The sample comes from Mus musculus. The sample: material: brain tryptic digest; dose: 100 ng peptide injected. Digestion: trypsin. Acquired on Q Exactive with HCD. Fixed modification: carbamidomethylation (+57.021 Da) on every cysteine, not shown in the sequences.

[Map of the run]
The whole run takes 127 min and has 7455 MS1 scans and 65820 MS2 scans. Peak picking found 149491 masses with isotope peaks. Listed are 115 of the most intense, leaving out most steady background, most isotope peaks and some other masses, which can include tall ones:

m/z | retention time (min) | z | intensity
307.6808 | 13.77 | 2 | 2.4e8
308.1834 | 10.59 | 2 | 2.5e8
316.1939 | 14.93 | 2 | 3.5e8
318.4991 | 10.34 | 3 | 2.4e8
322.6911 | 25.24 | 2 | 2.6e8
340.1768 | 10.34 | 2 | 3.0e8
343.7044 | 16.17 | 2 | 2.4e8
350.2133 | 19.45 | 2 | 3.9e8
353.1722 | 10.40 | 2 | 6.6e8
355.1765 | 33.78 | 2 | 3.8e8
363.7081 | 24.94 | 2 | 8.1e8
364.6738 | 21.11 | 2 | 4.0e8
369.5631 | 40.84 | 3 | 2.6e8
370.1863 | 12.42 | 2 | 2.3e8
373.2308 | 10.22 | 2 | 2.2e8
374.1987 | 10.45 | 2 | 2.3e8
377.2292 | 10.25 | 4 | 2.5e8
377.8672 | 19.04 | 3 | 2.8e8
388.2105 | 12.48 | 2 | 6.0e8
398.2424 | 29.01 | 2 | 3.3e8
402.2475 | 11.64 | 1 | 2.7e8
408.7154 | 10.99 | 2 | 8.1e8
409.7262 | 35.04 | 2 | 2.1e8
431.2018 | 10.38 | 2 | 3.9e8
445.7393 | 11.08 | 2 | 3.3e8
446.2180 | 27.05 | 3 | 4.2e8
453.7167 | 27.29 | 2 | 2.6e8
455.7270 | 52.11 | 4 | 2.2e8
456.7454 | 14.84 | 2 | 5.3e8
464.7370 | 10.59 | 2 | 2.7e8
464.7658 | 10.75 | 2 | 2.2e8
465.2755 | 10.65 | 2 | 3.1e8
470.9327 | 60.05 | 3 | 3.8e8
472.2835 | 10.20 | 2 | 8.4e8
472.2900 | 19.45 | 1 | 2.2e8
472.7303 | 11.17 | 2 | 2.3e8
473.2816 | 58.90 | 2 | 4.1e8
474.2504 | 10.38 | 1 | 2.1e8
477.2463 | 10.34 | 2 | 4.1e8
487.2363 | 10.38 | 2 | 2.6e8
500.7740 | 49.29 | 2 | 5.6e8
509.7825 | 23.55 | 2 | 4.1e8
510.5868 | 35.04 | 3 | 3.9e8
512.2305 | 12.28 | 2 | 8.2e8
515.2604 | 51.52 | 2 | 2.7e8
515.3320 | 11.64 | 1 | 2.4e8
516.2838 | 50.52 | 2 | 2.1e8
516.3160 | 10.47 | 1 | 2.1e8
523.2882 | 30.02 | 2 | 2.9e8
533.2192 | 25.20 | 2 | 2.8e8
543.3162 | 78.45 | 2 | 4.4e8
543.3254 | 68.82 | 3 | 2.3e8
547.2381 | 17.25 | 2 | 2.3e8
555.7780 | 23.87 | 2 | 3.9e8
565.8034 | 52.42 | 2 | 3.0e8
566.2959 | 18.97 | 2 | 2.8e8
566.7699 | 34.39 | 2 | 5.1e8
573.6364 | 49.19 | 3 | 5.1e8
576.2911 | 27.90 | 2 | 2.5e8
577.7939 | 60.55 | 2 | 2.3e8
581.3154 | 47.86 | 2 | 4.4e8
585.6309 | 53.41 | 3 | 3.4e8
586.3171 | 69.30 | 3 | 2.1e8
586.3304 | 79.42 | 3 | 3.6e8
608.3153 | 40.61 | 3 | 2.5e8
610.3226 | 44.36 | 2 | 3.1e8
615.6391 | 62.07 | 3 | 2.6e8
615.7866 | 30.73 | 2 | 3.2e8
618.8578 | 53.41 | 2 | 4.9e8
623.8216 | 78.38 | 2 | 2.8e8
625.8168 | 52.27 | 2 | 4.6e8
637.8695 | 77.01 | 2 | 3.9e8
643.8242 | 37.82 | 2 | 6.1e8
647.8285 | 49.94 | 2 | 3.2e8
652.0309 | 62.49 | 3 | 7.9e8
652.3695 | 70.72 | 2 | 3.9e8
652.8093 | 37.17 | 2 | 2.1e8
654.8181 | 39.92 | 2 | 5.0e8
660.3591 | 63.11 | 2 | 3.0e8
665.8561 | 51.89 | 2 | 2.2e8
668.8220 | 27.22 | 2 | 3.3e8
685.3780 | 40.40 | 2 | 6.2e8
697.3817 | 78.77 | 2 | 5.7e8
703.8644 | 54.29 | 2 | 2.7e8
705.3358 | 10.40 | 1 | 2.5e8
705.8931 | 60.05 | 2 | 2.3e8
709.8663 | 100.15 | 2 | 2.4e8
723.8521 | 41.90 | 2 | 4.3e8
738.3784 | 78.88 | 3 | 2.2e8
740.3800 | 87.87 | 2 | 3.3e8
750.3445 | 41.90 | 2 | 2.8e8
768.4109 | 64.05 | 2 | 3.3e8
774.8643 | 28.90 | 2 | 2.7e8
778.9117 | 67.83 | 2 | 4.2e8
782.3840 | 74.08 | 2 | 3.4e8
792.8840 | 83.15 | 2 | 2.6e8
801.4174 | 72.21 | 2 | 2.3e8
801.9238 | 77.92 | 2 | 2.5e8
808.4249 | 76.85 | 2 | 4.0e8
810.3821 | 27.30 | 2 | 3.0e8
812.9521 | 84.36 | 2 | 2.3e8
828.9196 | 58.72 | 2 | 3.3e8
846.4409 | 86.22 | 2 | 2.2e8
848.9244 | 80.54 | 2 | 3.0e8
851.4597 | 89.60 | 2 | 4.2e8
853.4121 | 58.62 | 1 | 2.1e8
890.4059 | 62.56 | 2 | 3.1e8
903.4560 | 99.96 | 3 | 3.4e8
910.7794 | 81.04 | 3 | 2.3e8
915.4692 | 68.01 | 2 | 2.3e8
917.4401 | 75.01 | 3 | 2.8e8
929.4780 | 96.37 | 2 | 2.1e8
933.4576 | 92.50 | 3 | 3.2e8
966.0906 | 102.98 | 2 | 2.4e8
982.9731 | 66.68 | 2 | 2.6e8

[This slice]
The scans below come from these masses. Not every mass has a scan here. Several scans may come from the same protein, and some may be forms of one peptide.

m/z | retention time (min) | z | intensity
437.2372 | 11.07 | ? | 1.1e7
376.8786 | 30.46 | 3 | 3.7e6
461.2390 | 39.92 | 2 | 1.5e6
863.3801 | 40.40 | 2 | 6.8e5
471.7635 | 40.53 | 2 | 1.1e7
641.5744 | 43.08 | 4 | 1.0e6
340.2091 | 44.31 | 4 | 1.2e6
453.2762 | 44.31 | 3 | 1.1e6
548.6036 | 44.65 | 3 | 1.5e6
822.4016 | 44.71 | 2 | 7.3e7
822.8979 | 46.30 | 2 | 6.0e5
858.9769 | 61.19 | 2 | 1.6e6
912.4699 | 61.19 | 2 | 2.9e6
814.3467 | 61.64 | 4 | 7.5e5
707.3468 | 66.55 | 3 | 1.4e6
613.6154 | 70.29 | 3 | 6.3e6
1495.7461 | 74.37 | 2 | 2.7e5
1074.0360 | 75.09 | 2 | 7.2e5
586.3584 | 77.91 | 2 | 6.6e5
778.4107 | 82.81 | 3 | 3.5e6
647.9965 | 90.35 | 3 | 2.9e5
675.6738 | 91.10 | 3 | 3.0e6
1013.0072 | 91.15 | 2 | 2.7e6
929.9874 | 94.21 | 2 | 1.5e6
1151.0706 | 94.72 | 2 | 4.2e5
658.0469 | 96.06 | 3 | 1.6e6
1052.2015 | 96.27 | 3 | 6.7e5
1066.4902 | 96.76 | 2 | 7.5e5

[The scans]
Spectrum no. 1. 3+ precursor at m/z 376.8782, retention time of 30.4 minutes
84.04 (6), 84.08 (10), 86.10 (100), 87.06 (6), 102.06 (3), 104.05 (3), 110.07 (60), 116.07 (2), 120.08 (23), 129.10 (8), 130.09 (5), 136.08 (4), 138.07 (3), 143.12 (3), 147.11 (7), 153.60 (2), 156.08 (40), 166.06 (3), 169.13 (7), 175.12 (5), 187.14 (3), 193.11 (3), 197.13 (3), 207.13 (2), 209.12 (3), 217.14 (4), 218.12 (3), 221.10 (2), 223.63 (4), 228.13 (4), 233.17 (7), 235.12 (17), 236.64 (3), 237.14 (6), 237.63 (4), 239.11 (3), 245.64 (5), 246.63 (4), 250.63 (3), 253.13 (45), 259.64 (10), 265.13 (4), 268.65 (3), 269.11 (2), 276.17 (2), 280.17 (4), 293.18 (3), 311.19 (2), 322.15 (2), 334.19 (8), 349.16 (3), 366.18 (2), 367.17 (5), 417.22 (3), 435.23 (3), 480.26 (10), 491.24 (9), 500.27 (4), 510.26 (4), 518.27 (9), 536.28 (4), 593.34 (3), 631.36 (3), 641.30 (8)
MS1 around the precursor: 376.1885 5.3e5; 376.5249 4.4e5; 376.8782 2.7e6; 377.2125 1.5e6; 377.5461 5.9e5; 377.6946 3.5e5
What it could be: unidentified

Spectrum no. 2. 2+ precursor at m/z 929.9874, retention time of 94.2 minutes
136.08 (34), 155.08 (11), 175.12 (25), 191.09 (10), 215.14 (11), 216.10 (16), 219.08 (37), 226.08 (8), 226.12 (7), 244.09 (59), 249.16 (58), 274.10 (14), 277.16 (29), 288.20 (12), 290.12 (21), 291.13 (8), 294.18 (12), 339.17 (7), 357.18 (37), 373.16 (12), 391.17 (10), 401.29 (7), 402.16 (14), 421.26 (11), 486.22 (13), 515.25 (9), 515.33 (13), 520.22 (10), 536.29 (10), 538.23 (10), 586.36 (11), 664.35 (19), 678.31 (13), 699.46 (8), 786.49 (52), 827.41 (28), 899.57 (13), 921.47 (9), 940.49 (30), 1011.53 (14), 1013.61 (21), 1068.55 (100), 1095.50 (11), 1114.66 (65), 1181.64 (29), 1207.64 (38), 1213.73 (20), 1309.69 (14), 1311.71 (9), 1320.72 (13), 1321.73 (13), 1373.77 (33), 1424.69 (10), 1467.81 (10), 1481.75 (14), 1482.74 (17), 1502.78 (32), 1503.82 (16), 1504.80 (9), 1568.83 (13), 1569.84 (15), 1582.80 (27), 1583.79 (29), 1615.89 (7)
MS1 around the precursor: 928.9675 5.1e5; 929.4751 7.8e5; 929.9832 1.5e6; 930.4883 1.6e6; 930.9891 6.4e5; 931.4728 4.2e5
What it could be:
1. NELECVTNISLANIIR [0.99]
Ions assigned: 175.12 -> y1+, 216.10 -> a2+, 226.08 -> b2-H2O+, 244.09 -> b2+, 288.20 -> y2+, 339.17 -> b3-H2O+, 357.18 -> b3+, 401.29 -> y3+, 486.22 -> b4+, 515.33 -> y4+, 586.36 -> y5+, 699.46 -> y6+, 786.49 -> y7+, 899.57 -> y8+, 921.47 -> precursor-NH3++, 1013.61 -> y9+, 1114.66 -> y10+, 1213.73 -> y11+, 1373.77 -> y12+, 1615.89 -> y14+
Another precursor seems to contribute: YITGDQLGALYQDFVR, charge 2, m/z 929.98; its peaks: 277.16 -> b2+, 421.26 -> y3+, 536.29 -> y4+, 678.31 -> b6+, 827.41 -> y6+, 940.49 -> y7+, 1011.53 -> y8+, 1068.55 -> y9+, 1181.64 -> y10+, 1309.69 -> y11+, 1481.75 -> y13+, 1582.80 -> y14+

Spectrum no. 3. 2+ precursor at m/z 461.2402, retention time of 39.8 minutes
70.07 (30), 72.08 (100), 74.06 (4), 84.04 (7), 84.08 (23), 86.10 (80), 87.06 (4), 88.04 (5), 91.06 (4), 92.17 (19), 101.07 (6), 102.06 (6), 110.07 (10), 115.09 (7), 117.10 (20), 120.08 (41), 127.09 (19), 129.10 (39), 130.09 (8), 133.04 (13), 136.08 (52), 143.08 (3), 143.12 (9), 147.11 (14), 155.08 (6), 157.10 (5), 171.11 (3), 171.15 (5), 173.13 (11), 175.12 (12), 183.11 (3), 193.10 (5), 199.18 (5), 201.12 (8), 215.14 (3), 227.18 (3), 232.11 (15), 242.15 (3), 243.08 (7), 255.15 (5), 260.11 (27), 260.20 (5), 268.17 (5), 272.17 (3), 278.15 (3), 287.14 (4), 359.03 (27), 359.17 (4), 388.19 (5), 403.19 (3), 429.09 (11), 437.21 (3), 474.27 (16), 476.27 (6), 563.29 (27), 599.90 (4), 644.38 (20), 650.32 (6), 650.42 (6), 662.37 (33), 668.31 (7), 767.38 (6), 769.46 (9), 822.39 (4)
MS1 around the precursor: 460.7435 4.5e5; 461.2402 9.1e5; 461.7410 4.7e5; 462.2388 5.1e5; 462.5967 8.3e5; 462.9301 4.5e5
What it could be:
1. VCVSGFPR [0.99]
Ions assigned: 70.07 -> imm(P), 72.08 -> imm(V), 120.08 -> imm(F), 133.04 -> imm(C(cam)), 175.12 -> y1+, 232.11 -> a2+, 255.15 -> y2-NH3+, 260.11 -> b2+, 272.17 -> y2+, 359.17 -> b3+, 403.19 -> y7-NH3++, 476.27 -> y4+, 563.29 -> y5+, 662.37 -> y6+, 822.39 -> y7+

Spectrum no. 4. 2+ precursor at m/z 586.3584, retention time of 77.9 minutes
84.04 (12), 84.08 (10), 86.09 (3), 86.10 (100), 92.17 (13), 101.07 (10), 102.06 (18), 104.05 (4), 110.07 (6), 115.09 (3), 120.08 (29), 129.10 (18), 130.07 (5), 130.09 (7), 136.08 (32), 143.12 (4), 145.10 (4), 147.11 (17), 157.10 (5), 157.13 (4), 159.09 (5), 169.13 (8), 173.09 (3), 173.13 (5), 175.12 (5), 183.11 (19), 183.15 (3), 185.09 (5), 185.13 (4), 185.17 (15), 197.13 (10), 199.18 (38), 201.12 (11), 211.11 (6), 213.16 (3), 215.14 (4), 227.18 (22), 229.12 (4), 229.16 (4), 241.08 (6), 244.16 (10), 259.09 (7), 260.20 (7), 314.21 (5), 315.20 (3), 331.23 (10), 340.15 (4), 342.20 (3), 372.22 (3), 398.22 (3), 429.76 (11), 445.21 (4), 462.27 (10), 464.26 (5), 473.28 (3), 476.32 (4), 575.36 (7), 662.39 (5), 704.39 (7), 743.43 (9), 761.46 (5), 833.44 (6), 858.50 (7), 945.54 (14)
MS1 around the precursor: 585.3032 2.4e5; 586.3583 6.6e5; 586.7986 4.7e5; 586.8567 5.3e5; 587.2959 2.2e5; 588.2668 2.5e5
What it could be:
1. LLSPVFSIAPK [0.98]
Ions assigned: 84.08 -> imm(K-NH3), 86.10 -> imm(L/I), 120.08 -> imm(F), 129.10 -> y1-H2O+, 130.09 -> y1-NH3+, 147.11 -> y1+, 157.10 -> internal SP-CO, 157.13 -> internal IA-CO, 169.13 -> internal PV-CO, 173.13 -> internal LS-CO, 183.11 -> internal LS-H2O, 185.09 -> internal SP, 185.13 -> internal IA, 197.13 -> internal PV, 199.18 -> a2+, 201.12 -> internal LS, 227.18 -> b2+, 244.16 -> y2+, 314.21 -> b3+, 315.20 -> y3+, 429.76 -> y8++, 464.26 -> y9-H2O++, 473.28 -> y9++, 662.39 -> y6+, 761.46 -> y7+, 858.50 -> y8+, 945.54 -> y9+

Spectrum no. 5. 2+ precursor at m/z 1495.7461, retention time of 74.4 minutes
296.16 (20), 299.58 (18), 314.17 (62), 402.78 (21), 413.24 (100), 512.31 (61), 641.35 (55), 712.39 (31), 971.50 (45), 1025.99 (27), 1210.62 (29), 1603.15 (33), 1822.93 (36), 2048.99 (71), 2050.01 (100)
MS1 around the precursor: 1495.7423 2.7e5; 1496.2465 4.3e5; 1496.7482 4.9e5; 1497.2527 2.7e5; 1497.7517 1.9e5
What it could be:
1. (ac)-ATVVVEATEPEPSGSIGNPAASTSPSLSHR [0.90]
Ions assigned: 296.16 -> b3-H2O+, 314.17 -> b3+, 413.24 -> b4+, 512.31 -> b5+, 641.35 -> b6+, 712.39 -> b7+, 971.50 -> y9+, 1210.62 -> y12+, 1822.93 -> y19+, 2048.99 -> y21+

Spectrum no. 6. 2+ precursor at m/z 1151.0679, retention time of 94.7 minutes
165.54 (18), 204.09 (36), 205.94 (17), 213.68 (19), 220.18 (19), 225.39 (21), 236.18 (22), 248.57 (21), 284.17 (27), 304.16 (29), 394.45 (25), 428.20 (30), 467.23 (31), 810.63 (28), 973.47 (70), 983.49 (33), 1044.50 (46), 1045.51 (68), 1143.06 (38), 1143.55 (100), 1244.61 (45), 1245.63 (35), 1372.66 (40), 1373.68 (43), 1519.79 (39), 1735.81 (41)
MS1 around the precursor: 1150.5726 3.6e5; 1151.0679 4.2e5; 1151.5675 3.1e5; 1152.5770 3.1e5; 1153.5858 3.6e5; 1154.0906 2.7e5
What it could be:
1. VGFYVNTFQ(deam)SIAGLEENFHK [0.70]
2. VGFYVN(deam)TFQSIAGLEENFHK [0.10]
Localization is not certain.
Ions assigned (top candidate): 284.17 -> y2+, 304.16 -> b3+, 467.23 -> b4+, 973.47 -> y8+, 1044.50 -> y9+, 1244.61 -> y11+, 1373.68 -> y12+, 1735.81 -> y15+

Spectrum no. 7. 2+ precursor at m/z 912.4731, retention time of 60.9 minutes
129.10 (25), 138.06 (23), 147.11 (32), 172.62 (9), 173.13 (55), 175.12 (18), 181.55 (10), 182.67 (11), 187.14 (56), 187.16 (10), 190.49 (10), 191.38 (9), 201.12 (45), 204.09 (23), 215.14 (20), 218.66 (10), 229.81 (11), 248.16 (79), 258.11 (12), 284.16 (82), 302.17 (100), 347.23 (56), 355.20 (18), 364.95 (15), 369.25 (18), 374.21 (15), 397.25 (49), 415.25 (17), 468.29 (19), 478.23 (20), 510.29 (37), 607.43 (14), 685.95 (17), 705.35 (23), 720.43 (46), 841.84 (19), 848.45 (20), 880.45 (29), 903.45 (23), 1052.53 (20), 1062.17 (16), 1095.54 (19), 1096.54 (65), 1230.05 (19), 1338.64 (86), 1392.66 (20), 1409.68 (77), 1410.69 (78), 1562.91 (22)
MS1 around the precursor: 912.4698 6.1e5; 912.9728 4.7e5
What it could be:
1. SITIANQTN(deam)CPLYVTK [0.80]
2. SITIAN(deam)QTNCPLYVTK [0.10]
3. SITIANQ(deam)TNCPLYVTK [0.05]
Localization is not certain.
Ions assigned (top candidate): 129.10 -> y1-H2O+, 147.11 -> y1+, 173.13 -> a2+, 187.14 -> internal IT-CO, 201.12 -> b2+, 215.14 -> internal IT, 248.16 -> y2+, 284.16 -> b3-H2O+, 302.17 -> b3+, 347.23 -> y3+, 374.21 -> internal PLY, 397.25 -> b4-H2O+, 415.25 -> b4+, 468.29 -> b5-H2O+, 510.29 -> y4+, 705.35 -> y12++, 720.43 -> y6+, 880.45 -> y7+, 903.45 -> precursor-H2O++, 1096.54 -> y9+, 1338.64 -> y11+, 1409.68 -> y12+, 1410.69 -> y12+ 13C

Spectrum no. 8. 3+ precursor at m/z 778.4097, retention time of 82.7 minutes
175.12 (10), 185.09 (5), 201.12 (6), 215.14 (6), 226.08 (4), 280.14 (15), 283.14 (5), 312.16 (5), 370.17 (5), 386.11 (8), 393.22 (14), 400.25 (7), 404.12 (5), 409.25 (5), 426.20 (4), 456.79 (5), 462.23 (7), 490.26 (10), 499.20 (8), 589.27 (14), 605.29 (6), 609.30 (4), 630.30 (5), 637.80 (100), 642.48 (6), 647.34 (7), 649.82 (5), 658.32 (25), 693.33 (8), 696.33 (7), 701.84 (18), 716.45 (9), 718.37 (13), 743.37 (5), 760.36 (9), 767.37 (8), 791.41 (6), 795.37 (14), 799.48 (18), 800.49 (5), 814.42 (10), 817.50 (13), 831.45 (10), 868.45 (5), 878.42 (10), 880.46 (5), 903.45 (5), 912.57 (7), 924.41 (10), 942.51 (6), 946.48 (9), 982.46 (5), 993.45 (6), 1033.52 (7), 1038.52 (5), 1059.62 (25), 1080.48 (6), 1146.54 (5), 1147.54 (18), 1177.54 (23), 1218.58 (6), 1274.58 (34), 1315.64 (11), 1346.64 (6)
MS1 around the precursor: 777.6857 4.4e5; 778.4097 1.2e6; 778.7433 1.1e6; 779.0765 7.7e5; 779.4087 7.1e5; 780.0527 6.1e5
What it could be:
1. AAHLPLLTIEPPSDSSVDLSDR [0.99]
Ions assigned: 175.12 -> y1+, 185.09 -> internal PS, 201.12 -> internal LS, 215.14 -> internal LT, 280.14 -> b3+, 393.22 -> b4+, 400.25 -> b8-H2O++, 409.25 -> b8++, 456.79 -> b9-H2O++, 490.26 -> y4+, 589.27 -> y11++, 605.29 -> y5+, 637.80 -> y12++, 716.45 -> b7+, 799.48 -> b8-H2O+, 817.50 -> b8+, 878.42 -> y8+, 912.57 -> b9-H2O+, 993.45 -> y9+, 1059.62 -> b10+, 1080.48 -> y10+, 1177.54 -> y11+, 1274.58 -> y12+

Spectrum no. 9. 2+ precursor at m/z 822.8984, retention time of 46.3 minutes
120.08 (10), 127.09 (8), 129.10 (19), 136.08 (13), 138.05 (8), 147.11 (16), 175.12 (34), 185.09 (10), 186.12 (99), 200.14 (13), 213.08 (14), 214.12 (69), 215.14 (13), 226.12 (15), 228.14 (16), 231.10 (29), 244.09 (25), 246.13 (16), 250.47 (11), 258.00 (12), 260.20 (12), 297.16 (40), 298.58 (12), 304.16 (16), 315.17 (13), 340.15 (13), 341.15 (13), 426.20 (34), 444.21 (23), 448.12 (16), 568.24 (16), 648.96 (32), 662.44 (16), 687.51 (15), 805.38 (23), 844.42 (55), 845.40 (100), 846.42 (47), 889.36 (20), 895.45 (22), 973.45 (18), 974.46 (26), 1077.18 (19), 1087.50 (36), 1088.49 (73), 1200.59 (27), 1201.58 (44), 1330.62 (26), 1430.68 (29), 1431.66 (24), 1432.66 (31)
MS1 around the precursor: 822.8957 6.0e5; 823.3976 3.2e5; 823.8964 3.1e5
What it could be:
1. NVTELN(deam)EPLSNEER [0.80]
2. NVTELNEPLSNEER picked at isotope +1 [0.10]
The 1 Da shift has two readings: isotope or deamidation.
Ions assigned (top candidate): 175.12 -> y1+, 186.12 -> a2+, 214.12 -> b2+, 231.10 -> internal TE, 244.09 -> internal NE, 297.16 -> b3-H2O+, 304.16 -> y2+, 315.17 -> b3+, 426.20 -> b4-H2O+, 444.21 -> b4+, 844.42 -> y7+, 973.45 -> y8+, 1088.49 -> y9+, 1201.58 -> y10+, 1330.62 -> y11+, 1431.66 -> y12+, 1432.66 -> y12+ 13C

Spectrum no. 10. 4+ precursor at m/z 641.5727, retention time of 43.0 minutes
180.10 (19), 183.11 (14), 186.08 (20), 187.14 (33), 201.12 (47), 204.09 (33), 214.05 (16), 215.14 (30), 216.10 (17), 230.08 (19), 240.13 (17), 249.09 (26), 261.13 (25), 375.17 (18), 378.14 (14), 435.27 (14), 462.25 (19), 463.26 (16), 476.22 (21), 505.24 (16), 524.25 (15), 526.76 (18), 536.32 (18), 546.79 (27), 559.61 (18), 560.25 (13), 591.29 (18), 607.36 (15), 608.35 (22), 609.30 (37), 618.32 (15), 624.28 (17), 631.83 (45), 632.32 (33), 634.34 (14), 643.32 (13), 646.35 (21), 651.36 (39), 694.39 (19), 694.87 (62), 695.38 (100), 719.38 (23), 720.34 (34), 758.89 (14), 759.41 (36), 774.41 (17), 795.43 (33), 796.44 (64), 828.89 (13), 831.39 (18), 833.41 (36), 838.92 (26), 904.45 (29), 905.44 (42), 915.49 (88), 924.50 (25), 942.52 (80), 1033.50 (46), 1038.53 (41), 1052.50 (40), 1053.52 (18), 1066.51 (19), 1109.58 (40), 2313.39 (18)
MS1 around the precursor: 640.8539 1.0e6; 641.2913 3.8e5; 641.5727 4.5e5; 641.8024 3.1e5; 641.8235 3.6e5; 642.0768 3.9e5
What it could be:
1. EKETATLNCQSSGSKPAAQLTWR [0.90]
Ions assigned: 240.13 -> b2-H2O+, 462.25 -> y3+, 463.26 -> y8-NH3++, 524.25 -> b9++, 559.61 -> y15+++, 651.36 -> y12++, 694.87 -> y13++, 695.38 -> y13++ 13C, 758.89 -> y14++, 774.41 -> y6+, 838.92 -> y15++, 924.50 -> y8-H2O+, 942.52 -> y8+, 1038.53 -> y19++

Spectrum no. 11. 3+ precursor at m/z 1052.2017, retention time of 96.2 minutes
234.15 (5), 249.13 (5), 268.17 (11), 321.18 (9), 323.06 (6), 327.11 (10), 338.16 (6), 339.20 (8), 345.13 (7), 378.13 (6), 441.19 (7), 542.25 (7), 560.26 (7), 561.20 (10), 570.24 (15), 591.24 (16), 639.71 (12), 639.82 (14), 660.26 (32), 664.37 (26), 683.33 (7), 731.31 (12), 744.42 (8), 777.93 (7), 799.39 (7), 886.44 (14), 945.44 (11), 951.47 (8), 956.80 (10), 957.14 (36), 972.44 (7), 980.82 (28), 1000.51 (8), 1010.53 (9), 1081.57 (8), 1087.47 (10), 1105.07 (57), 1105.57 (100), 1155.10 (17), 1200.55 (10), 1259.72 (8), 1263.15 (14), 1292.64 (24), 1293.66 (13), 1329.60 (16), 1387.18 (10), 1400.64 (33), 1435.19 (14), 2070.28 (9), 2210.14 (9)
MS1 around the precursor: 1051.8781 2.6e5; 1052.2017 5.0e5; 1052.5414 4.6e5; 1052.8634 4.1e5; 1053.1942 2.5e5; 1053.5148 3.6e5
What it could be:
1. LTAPSCSEVPLQ(deam)GYQQALEASMKPFVSSK [0.30]
2. LTAPSCSEVPLQGYQ(deam)QALEASMKPFVSSK [0.30]
3. LTAPSCSEVPLQGYQQ(deam)ALEASMKPFVSSK [0.25]
Localization is not certain.
Ions assigned (top candidate): 234.15 -> y2+, 268.17 -> b3-H2O+, 321.18 -> y3+, 561.20 -> internal PSCSE, 660.26 -> internal PSCSEV, 664.37 -> y6+, 945.44 -> b9+, 957.14 -> y26+++, 980.82 -> y27+++, 1000.51 -> y18++, 1010.53 -> y9+, 1081.57 -> y10+, 1105.57 -> y20++, 1155.10 -> y21++, 1263.15 -> y23++, 1435.19 -> y26++, 2210.14 -> y20+

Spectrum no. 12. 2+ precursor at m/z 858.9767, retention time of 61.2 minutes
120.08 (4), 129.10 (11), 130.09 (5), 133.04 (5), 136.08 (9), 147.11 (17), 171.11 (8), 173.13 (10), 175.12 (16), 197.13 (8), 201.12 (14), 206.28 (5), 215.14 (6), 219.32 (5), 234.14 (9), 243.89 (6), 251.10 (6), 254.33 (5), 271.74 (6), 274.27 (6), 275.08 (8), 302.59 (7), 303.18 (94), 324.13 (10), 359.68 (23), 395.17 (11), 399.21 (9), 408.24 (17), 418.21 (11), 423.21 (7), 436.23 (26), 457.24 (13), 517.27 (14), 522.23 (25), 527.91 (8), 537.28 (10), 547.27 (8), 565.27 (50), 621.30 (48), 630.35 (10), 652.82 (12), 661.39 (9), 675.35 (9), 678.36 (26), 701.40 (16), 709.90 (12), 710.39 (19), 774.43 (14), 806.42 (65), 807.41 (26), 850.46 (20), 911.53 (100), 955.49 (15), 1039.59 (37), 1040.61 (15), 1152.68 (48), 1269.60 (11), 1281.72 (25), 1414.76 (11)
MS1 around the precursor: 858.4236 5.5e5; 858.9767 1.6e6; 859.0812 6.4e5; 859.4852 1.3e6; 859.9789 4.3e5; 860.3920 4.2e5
What it could be:
1. VAAGHELQPLAIVDQR [0.99]
Ions assigned: 171.11 -> b2+, 175.12 -> y1+, 303.18 -> y2+, 324.13 -> internal GHE, 395.17 -> internal AGHE, 408.24 -> a5+, 418.21 -> y3+, 436.23 -> b5+, 517.27 -> y4+, 537.28 -> a6+, 565.27 -> b6+, 630.35 -> y5+, 678.36 -> b7+, 701.40 -> y6+, 709.90 -> y12++, 710.39 -> y12++ 13C, 806.42 -> b8+, 850.46 -> precursor-NH3++, 911.53 -> y8+, 1039.59 -> y9+, 1152.68 -> y10+, 1281.72 -> y11+, 1414.76 -> b14+

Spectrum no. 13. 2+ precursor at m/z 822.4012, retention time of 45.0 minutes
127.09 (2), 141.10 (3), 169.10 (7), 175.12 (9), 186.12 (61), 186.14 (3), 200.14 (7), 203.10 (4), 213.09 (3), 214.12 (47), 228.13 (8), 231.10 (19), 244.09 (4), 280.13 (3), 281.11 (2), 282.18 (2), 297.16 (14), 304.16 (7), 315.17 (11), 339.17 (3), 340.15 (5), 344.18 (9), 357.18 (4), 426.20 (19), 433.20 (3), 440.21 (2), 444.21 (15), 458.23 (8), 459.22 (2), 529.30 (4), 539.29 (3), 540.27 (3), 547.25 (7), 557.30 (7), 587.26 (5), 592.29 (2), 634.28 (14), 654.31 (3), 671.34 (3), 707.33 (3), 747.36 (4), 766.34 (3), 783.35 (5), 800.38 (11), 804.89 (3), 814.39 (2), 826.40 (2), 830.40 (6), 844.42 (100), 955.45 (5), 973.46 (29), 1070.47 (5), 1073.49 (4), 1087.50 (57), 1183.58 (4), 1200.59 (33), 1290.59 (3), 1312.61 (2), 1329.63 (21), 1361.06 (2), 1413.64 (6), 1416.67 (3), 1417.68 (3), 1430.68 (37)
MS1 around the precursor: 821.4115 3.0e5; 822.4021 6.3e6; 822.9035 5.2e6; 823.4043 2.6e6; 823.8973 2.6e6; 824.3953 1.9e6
What it could be:
1. NVTELNEPLSNEER [0.99]
Ions assigned: 175.12 -> y1+, 186.12 -> a2+, 200.14 -> internal LN-CO, 203.10 -> internal TE-CO, 213.09 -> internal TE-H2O, 214.12 -> b2+, 228.13 -> internal LN, 231.10 -> internal TE, 244.09 -> internal NE, 297.16 -> b3-H2O+, 304.16 -> y2+, 315.17 -> b3+, 339.17 -> internal ELN-H2O, 344.18 -> internal TEL, 357.18 -> internal ELN, 426.20 -> b4-H2O+, 433.20 -> y3+, 444.21 -> b4+, 529.30 -> a5+, 540.27 -> b5-NH3+, 547.25 -> y4+, 557.30 -> b5+, 592.29 -> y10-NH3++, 634.28 -> y5+, 654.31 -> b6-NH3+, 671.34 -> b6+, 707.33 -> y12-NH3++, 747.36 -> y6+, 783.35 -> b7-NH3+, 800.38 -> b7+, 826.40 -> y7-H2O+, 844.42 -> y7+, 955.45 -> y8-H2O+, 973.46 -> y8+, 1070.47 -> y9-NH3+, 1087.50 -> y9+, 1200.59 -> y10+, 1312.61 -> y11-NH3+, 1329.63 -> y11+, 1413.64 -> y12-NH3+, 1430.68 -> y12+

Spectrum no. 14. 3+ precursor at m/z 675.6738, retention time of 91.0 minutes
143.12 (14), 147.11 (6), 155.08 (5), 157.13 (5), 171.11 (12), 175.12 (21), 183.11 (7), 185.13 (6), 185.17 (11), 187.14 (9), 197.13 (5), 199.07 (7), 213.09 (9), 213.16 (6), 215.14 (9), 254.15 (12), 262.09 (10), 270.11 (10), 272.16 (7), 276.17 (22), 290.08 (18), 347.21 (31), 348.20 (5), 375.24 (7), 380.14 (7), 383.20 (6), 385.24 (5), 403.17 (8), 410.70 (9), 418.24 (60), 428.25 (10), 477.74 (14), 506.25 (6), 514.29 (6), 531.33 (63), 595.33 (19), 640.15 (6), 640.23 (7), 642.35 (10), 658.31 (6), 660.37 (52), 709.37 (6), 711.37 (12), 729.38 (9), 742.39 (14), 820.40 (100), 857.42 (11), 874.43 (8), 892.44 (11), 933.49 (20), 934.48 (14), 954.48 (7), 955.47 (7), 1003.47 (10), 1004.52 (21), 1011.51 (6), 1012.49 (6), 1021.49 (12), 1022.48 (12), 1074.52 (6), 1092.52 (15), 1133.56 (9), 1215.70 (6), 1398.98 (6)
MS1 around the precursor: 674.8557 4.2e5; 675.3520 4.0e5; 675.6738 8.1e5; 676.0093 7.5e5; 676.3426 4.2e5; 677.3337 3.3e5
What it could be:
1. VATLEQSYEALCELAATR [0.99]
Ions assigned: 143.12 -> a2+, 157.13 -> internal AL-CO, 171.11 -> b2+, 175.12 -> y1+, 185.13 -> internal AL, 187.14 -> internal TL-CO, 197.13 -> internal TL-H2O, 215.14 -> internal TL, 254.15 -> b3-H2O+, 262.09 -> internal CE-CO, 272.16 -> b3+, 276.17 -> y2+, 290.08 -> internal CE, 347.21 -> y3+, 380.14 -> internal SYE, 385.24 -> b4+, 403.17 -> internal LCE, 410.70 -> y7++, 418.24 -> y4+, 514.29 -> b5+, 531.33 -> y5+, 642.35 -> b6+, 660.37 -> y6+, 711.37 -> b7-H2O+, 729.38 -> b7+, 820.40 -> y7+, 874.43 -> b8-H2O+, 892.44 -> b8+, 933.49 -> y8+, 954.48 -> y17-H2O++, 1003.47 -> b9-H2O+, 1004.52 -> y9+, 1021.49 -> b9+, 1074.52 -> b10-H2O+, 1092.52 -> b10+, 1133.56 -> y10+

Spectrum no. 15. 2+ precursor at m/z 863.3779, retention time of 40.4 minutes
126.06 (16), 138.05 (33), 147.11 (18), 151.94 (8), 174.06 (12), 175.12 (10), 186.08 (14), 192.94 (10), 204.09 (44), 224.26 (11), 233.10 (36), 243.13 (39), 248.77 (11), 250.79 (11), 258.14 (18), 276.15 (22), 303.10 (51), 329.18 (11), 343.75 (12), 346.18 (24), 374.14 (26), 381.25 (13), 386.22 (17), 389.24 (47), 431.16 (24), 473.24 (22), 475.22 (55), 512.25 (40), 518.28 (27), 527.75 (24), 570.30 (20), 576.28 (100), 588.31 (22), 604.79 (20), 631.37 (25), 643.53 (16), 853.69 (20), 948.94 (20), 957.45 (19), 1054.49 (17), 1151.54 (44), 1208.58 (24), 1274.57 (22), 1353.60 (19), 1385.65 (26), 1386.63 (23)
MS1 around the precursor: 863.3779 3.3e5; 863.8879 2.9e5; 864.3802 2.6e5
What it could be:
1. (ac)-MEAGSGPPGGPGSESPNR [0.99]
Ions assigned: 174.06 -> b1+, 175.12 -> y1+, 303.10 -> b2+, 374.14 -> b3+, 386.22 -> y3+, 431.16 -> b4+, 473.24 -> y4+, 527.75 -> y11++, 576.28 -> y12++, 604.79 -> y13++, 957.45 -> y10+, 1054.49 -> y11+, 1151.54 -> y12+, 1208.58 -> y13+

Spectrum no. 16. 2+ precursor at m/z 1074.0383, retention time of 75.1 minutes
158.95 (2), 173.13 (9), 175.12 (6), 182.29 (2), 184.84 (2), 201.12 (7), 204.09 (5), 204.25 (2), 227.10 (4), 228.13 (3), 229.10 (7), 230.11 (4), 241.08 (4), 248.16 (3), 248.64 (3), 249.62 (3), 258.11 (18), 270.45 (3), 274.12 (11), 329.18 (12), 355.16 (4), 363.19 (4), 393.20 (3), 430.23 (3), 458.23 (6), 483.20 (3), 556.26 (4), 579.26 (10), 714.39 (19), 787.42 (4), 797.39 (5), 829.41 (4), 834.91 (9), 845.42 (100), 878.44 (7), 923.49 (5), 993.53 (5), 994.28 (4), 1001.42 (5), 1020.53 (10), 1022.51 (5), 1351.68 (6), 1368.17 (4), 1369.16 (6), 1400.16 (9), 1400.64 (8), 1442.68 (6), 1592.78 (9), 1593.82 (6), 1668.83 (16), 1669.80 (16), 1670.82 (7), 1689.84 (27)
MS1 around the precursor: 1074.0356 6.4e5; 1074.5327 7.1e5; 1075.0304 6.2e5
What it could be:
1. TVQEPPGSMSIAASLVSEDTK [0.99]
Ions assigned: 173.13 -> a2+, 201.12 -> b2+, 227.10 -> internal EP, 228.13 -> internal VQ, 230.11 -> internal AAS, 248.16 -> y2+, 258.11 -> internal QE, 329.18 -> b3+, 355.16 -> internal QEP, 363.19 -> y3+, 430.23 -> a4+, 458.23 -> b4+, 579.26 -> y5+, 845.42 -> y17++, 878.44 -> y8+, 1020.53 -> y10+, 1351.68 -> y13+, 1592.78 -> y16+, 1689.84 -> y17+

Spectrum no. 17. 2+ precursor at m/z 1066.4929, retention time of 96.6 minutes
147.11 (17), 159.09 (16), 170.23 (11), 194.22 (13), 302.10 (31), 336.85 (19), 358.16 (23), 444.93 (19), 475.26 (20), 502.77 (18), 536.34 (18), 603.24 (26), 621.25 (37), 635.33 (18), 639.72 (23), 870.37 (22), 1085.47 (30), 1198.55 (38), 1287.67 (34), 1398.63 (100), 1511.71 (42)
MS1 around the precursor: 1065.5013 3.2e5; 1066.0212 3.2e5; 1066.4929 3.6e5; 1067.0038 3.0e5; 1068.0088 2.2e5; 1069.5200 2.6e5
What it could be:
1. TAFDDAIAELDTLN(deam)EDSYK [0.80]
Ions assigned: 147.11 -> y1+, 302.10 -> internal DDA, 358.16 -> internal ELD, 603.24 -> b6-H2O+, 621.25 -> b6+, 1085.47 -> y9+, 1198.55 -> y10+, 1398.63 -> y12+, 1511.71 -> y13+

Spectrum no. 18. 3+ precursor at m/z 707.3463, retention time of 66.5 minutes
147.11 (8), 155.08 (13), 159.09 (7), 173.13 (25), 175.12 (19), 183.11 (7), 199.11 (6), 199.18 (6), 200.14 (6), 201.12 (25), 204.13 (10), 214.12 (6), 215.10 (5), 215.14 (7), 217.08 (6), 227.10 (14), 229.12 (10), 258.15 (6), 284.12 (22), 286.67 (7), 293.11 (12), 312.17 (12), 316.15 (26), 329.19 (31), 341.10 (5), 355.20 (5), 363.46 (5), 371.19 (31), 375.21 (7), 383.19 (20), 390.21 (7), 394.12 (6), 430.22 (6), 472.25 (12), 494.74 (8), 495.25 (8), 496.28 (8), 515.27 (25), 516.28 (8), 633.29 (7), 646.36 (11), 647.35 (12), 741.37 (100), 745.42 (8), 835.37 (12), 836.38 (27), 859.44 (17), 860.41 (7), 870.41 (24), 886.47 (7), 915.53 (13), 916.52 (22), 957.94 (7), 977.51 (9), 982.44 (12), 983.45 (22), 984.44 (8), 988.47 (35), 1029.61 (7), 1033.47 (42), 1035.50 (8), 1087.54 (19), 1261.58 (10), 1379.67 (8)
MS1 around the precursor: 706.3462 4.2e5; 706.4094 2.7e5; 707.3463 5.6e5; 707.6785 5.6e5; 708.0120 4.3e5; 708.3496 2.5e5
What it could be:
1. KLSECLQEVYEPEWPGR [0.99]
Ions assigned: 155.08 -> internal PG, 159.09 -> imm(W), 173.13 -> internal LS-CO, 175.12 -> y1+, 183.11 -> internal LS-H2O, 199.11 -> internal EP-CO, 201.12 -> internal LS, 217.08 -> internal SE, 227.10 -> internal EP, 229.12 -> internal EV, 293.11 -> internal YE, 312.17 -> y3-NH3+, 329.19 -> y3+, 371.19 -> y6++, 430.22 -> b7++, 494.74 -> b8++, 515.27 -> y4+, 741.37 -> y6+, 859.44 -> b7+, 870.41 -> y7+, 988.47 -> b8+, 1033.47 -> y8+, 1087.54 -> b9+, 1261.58 -> y10+, 1379.67 -> b11+

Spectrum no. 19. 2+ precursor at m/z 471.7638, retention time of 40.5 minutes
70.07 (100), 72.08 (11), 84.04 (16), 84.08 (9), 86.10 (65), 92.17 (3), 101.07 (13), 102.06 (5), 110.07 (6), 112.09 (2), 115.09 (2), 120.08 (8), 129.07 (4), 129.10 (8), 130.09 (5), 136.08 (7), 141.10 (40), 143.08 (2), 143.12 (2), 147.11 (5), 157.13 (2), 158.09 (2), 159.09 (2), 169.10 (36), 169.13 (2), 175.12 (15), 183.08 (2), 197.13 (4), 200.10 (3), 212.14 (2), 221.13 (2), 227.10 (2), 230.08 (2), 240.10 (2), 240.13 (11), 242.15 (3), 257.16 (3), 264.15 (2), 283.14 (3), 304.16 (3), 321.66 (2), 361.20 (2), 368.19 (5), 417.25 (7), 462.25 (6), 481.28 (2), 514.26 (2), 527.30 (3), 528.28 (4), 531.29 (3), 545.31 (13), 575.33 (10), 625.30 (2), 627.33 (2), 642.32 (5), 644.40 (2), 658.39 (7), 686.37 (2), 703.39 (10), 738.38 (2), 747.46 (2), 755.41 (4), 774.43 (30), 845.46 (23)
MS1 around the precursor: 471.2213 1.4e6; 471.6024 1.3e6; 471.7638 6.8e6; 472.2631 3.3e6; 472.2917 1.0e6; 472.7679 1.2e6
What it could be:
1. PAAQLTWR [0.99]
Ions assigned: 70.07 -> imm(P), 84.04 -> imm(Q-NH3), 86.10 -> imm(L/I), 101.07 -> imm(Q), 112.09 -> imm(R-NH3), 115.09 -> internal AA-CO, 141.10 -> a2+, 143.08 -> internal AA, 158.09 -> y1-NH3+, 159.09 -> imm(W), 169.10 -> b2+, 175.12 -> y1+, 200.10 -> internal AQ, 212.14 -> a3+, 240.13 -> b3+, 242.15 -> internal QL, 361.20 -> y2+, 368.19 -> b4+, 462.25 -> y3+, 481.28 -> b5+, 575.33 -> y4+, 686.37 -> y5-NH3+, 703.39 -> y5+, 774.43 -> y6+, 845.46 -> y7+

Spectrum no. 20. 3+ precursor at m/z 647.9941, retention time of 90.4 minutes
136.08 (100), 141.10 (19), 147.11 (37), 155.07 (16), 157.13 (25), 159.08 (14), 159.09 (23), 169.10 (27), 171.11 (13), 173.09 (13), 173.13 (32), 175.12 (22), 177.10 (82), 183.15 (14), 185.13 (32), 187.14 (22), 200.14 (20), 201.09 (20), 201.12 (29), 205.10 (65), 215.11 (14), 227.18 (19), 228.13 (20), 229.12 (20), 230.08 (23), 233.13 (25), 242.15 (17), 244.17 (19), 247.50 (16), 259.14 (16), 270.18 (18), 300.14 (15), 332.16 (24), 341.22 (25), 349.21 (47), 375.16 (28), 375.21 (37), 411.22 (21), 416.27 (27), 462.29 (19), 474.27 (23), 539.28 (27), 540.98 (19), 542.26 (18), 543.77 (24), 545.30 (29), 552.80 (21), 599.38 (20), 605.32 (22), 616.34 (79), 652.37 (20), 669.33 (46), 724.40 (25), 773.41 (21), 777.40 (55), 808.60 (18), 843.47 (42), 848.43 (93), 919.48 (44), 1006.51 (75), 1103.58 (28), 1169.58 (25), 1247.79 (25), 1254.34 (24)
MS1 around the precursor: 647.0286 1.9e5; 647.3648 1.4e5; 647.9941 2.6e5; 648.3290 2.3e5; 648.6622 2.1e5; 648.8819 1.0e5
What it could be:
1. GFLGVMPAYSAAEDALTTK [0.99]
Ions assigned: 136.08 -> imm(Y), 141.10 -> internal PA-CO, 147.11 -> y1+, 159.08 -> internal SA, 169.10 -> internal PA, 171.11 -> internal LG, 173.09 -> internal AE-CO, 177.10 -> a2+, 201.09 -> internal AE, 205.10 -> b2+, 270.18 -> internal LGV, 300.14 -> internal MPA, 332.16 -> internal PAY, 349.21 -> y3+, 375.21 -> b4+, 462.29 -> y4+, 474.27 -> b5+, 605.32 -> b6+, 669.33 -> y13++, 773.41 -> b8+, 777.40 -> y7+, 848.43 -> y8+, 919.48 -> y9+, 1006.51 -> y10+, 1169.58 -> y11+
Another precursor seems to contribute: IAPLAEGALPYNLAELQR, charge 3, m/z 647.03; its peaks: 175.12 -> y1+, 185.13 -> b2+, 416.27 -> y3+, 545.30 -> y4+, 616.34 -> y5+, 652.37 -> b7+, 843.47 -> y7+

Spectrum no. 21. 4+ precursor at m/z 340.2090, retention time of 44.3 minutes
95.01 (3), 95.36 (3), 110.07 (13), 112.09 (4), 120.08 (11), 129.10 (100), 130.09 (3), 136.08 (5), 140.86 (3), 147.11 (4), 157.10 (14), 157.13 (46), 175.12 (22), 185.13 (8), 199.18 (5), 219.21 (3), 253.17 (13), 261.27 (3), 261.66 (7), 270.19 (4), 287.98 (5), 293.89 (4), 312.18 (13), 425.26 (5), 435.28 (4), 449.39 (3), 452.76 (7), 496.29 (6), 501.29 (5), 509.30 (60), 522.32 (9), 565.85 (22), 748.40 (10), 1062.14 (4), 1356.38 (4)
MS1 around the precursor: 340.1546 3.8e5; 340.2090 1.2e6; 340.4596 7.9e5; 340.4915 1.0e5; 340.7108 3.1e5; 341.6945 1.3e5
What it could be:
1. GVALLRPEPLHR [0.99]
Ions assigned: 110.07 -> imm(H), 112.09 -> imm(R-NH3), 129.10 -> a2+, 157.10 -> b2+, 157.13 -> internal AL-CO, 175.12 -> y1+, 185.13 -> internal AL, 261.66 -> y4++, 270.19 -> internal LR, 312.18 -> y2+, 425.26 -> y3+, 452.76 -> y7++, 496.29 -> internal LRPE, 509.30 -> y8++, 522.32 -> y4+, 565.85 -> y9++, 748.40 -> y6+

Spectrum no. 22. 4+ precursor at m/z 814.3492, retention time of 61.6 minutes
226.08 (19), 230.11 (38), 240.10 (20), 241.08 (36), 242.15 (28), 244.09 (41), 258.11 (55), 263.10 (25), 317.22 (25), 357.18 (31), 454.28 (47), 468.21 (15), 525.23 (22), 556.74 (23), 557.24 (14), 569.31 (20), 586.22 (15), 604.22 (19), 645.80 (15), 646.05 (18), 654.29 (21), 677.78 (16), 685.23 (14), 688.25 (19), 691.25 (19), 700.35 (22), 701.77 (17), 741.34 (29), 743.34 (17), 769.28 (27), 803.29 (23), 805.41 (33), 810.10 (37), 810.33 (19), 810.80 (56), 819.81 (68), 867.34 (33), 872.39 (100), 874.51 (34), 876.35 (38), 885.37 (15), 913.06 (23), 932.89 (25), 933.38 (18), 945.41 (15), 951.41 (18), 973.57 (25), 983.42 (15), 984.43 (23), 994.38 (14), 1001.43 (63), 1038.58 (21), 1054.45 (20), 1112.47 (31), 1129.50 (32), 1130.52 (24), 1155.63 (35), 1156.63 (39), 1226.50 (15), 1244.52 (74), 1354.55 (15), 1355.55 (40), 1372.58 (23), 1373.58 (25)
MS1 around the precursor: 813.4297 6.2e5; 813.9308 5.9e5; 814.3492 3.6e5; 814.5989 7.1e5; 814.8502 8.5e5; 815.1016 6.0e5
What it could be:
1. QEFDTM(ox)EDHAGDYTLLQDQEGDMDHGLK [0.90]
Ions assigned: 230.11 -> a2+, 240.10 -> b2-H2O+, 241.08 -> b2-NH3+, 242.15 -> internal LQ, 244.09 -> internal QD, 258.11 -> b2+, 263.10 -> internal FD, 317.22 -> y3+, 357.18 -> internal LQD, 454.28 -> y4+, 556.74 -> y10-NH3++, 569.31 -> y5+, 604.22 -> b5-NH3+, 677.78 -> y12-H2O++, 688.25 -> b12-NH3++, 700.35 -> y6+, 743.34 -> y13++, 769.28 -> b13-H2O++, 819.81 -> b14-H2O++, 872.39 -> y8+, 876.35 -> b15-H2O++, 932.89 -> b16-H2O++, 933.38 -> b16-NH3++, 983.42 -> y9-H2O+, 1001.43 -> y9+, 1112.47 -> y10-NH3+, 1129.50 -> y10+, 1226.50 -> y11-H2O+, 1244.52 -> y11+, 1355.55 -> y12-NH3+, 1372.58 -> y12+, 1373.58 -> y12+ 13C

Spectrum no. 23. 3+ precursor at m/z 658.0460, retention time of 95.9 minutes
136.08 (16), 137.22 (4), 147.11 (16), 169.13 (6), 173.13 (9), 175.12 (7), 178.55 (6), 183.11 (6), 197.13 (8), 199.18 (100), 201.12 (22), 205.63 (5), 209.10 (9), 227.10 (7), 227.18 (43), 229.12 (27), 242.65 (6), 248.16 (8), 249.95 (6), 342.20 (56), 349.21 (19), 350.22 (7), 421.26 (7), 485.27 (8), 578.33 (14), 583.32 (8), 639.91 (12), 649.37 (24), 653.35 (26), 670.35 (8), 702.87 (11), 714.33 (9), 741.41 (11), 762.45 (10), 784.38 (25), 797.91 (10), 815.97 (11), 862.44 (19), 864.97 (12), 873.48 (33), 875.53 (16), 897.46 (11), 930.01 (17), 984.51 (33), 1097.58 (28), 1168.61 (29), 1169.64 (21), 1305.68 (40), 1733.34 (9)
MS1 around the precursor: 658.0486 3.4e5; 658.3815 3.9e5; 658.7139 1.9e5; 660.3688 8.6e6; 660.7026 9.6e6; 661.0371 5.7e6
What it could be:
1. ILDLLVHAISINSAYTTK [0.99]
Ions assigned: 136.08 -> imm(Y), 147.11 -> y1+, 173.13 -> internal IS-CO, 183.11 -> internal IS-H2O, 199.18 -> a2+, 201.12 -> internal IS, 209.10 -> internal HA, 227.18 -> b2+, 229.12 -> internal LD, 248.16 -> y2+, 342.20 -> b3+, 349.21 -> y3+, 350.22 -> internal LVH, 421.26 -> internal LVHA, 583.32 -> y5+, 653.35 -> y12++, 670.35 -> y6+, 702.87 -> y13++, 784.38 -> y7+, 815.97 -> y15++, 864.97 -> y16-NH3++, 873.48 -> y16++, 875.53 -> b8+, 897.46 -> y8+, 930.01 -> y17++, 984.51 -> y9+, 1097.58 -> y10+, 1168.61 -> y11+, 1305.68 -> y12+

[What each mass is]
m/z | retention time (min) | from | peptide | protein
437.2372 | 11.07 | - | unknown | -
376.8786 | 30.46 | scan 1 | unknown | -
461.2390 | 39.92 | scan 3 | VCVSGFPR | Hycc2
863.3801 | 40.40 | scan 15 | (ac)-MEAGSGPPGGPGSESPNR | Iqsec2
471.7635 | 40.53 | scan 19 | PAAQLTWR | Cadm3
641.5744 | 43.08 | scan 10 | EKETATLNCQSSGSKPAAQLTWR | Cadm3
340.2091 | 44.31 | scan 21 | GVALLRPEPLHR | Abhd16a
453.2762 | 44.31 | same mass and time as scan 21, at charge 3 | GVALLRPEPLHR | Abhd16a
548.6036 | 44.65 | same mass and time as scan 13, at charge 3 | NVTELNEPLSNEER | Ywhag
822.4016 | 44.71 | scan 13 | NVTELNEPLSNEER | Ywhag
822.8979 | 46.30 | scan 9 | NVTELN(deam)EPLSNEER (uncertain) | Ywhag
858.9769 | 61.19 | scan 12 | VAAGHELQPLAIVDQR | Gja1
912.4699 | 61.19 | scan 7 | SITIANQTN(deam)CPLYVTK (site uncertain) | Dpysl2
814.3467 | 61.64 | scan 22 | QEFDTM(ox)EDHAGDYTLLQDQEGDMDHGLK | Mapt
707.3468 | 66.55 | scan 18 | KLSECLQEVYEPEWPGR | Bin1
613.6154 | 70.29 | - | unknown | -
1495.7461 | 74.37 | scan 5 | (ac)-ATVVVEATEPEPSGSIGNPAASTSPSLSHR | Map1b
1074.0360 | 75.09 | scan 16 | TVQEPPGSMSIAASLVSEDTK | Relch
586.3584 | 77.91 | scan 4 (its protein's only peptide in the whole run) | LLSPVFSIAPK | Mdga2 (rests on one peptide)
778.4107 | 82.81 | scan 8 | AAHLPLLTIEPPSDSSVDLSDR | Iqsec2
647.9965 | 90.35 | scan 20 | GFLGVMPAYSAAEDALTTK | Crym
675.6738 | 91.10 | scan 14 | VATLEQSYEALCELAATR | Sptbn2
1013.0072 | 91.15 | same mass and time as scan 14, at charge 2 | VATLEQSYEALCELAATR | Sptbn2
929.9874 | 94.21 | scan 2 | NELECVTNISLANIIR | Wasf1
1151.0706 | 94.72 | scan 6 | VGFYVNTFQ(deam)SIAGLEENFHK (uncertain) | Bin1, if the peptide is right
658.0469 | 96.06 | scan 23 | ILDLLVHAISINSAYTTK | Atp2b3
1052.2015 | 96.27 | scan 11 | LTAPSCSEVPLQ(deam)GYQQALEASMKPFVSSK (site uncertain) | Mecr
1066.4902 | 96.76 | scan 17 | TAFDDAIAELDTLN(deam)EDSYK (uncertain) | Ywhag, if the peptide is right

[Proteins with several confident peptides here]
- Scans 8 and 15: 2 peptides of IQ motif and SEC7 domain-containing protein 2 (Iqsec2, Q5DU25). These scans cover residues 1-18 and 578-599 of its 1478 residues.
- Scans 10 and 19: 2 peptides of Cell adhesion molecule 3 (Cadm3, Q99N28). These scans cover residues 142-164 of its 396 residues.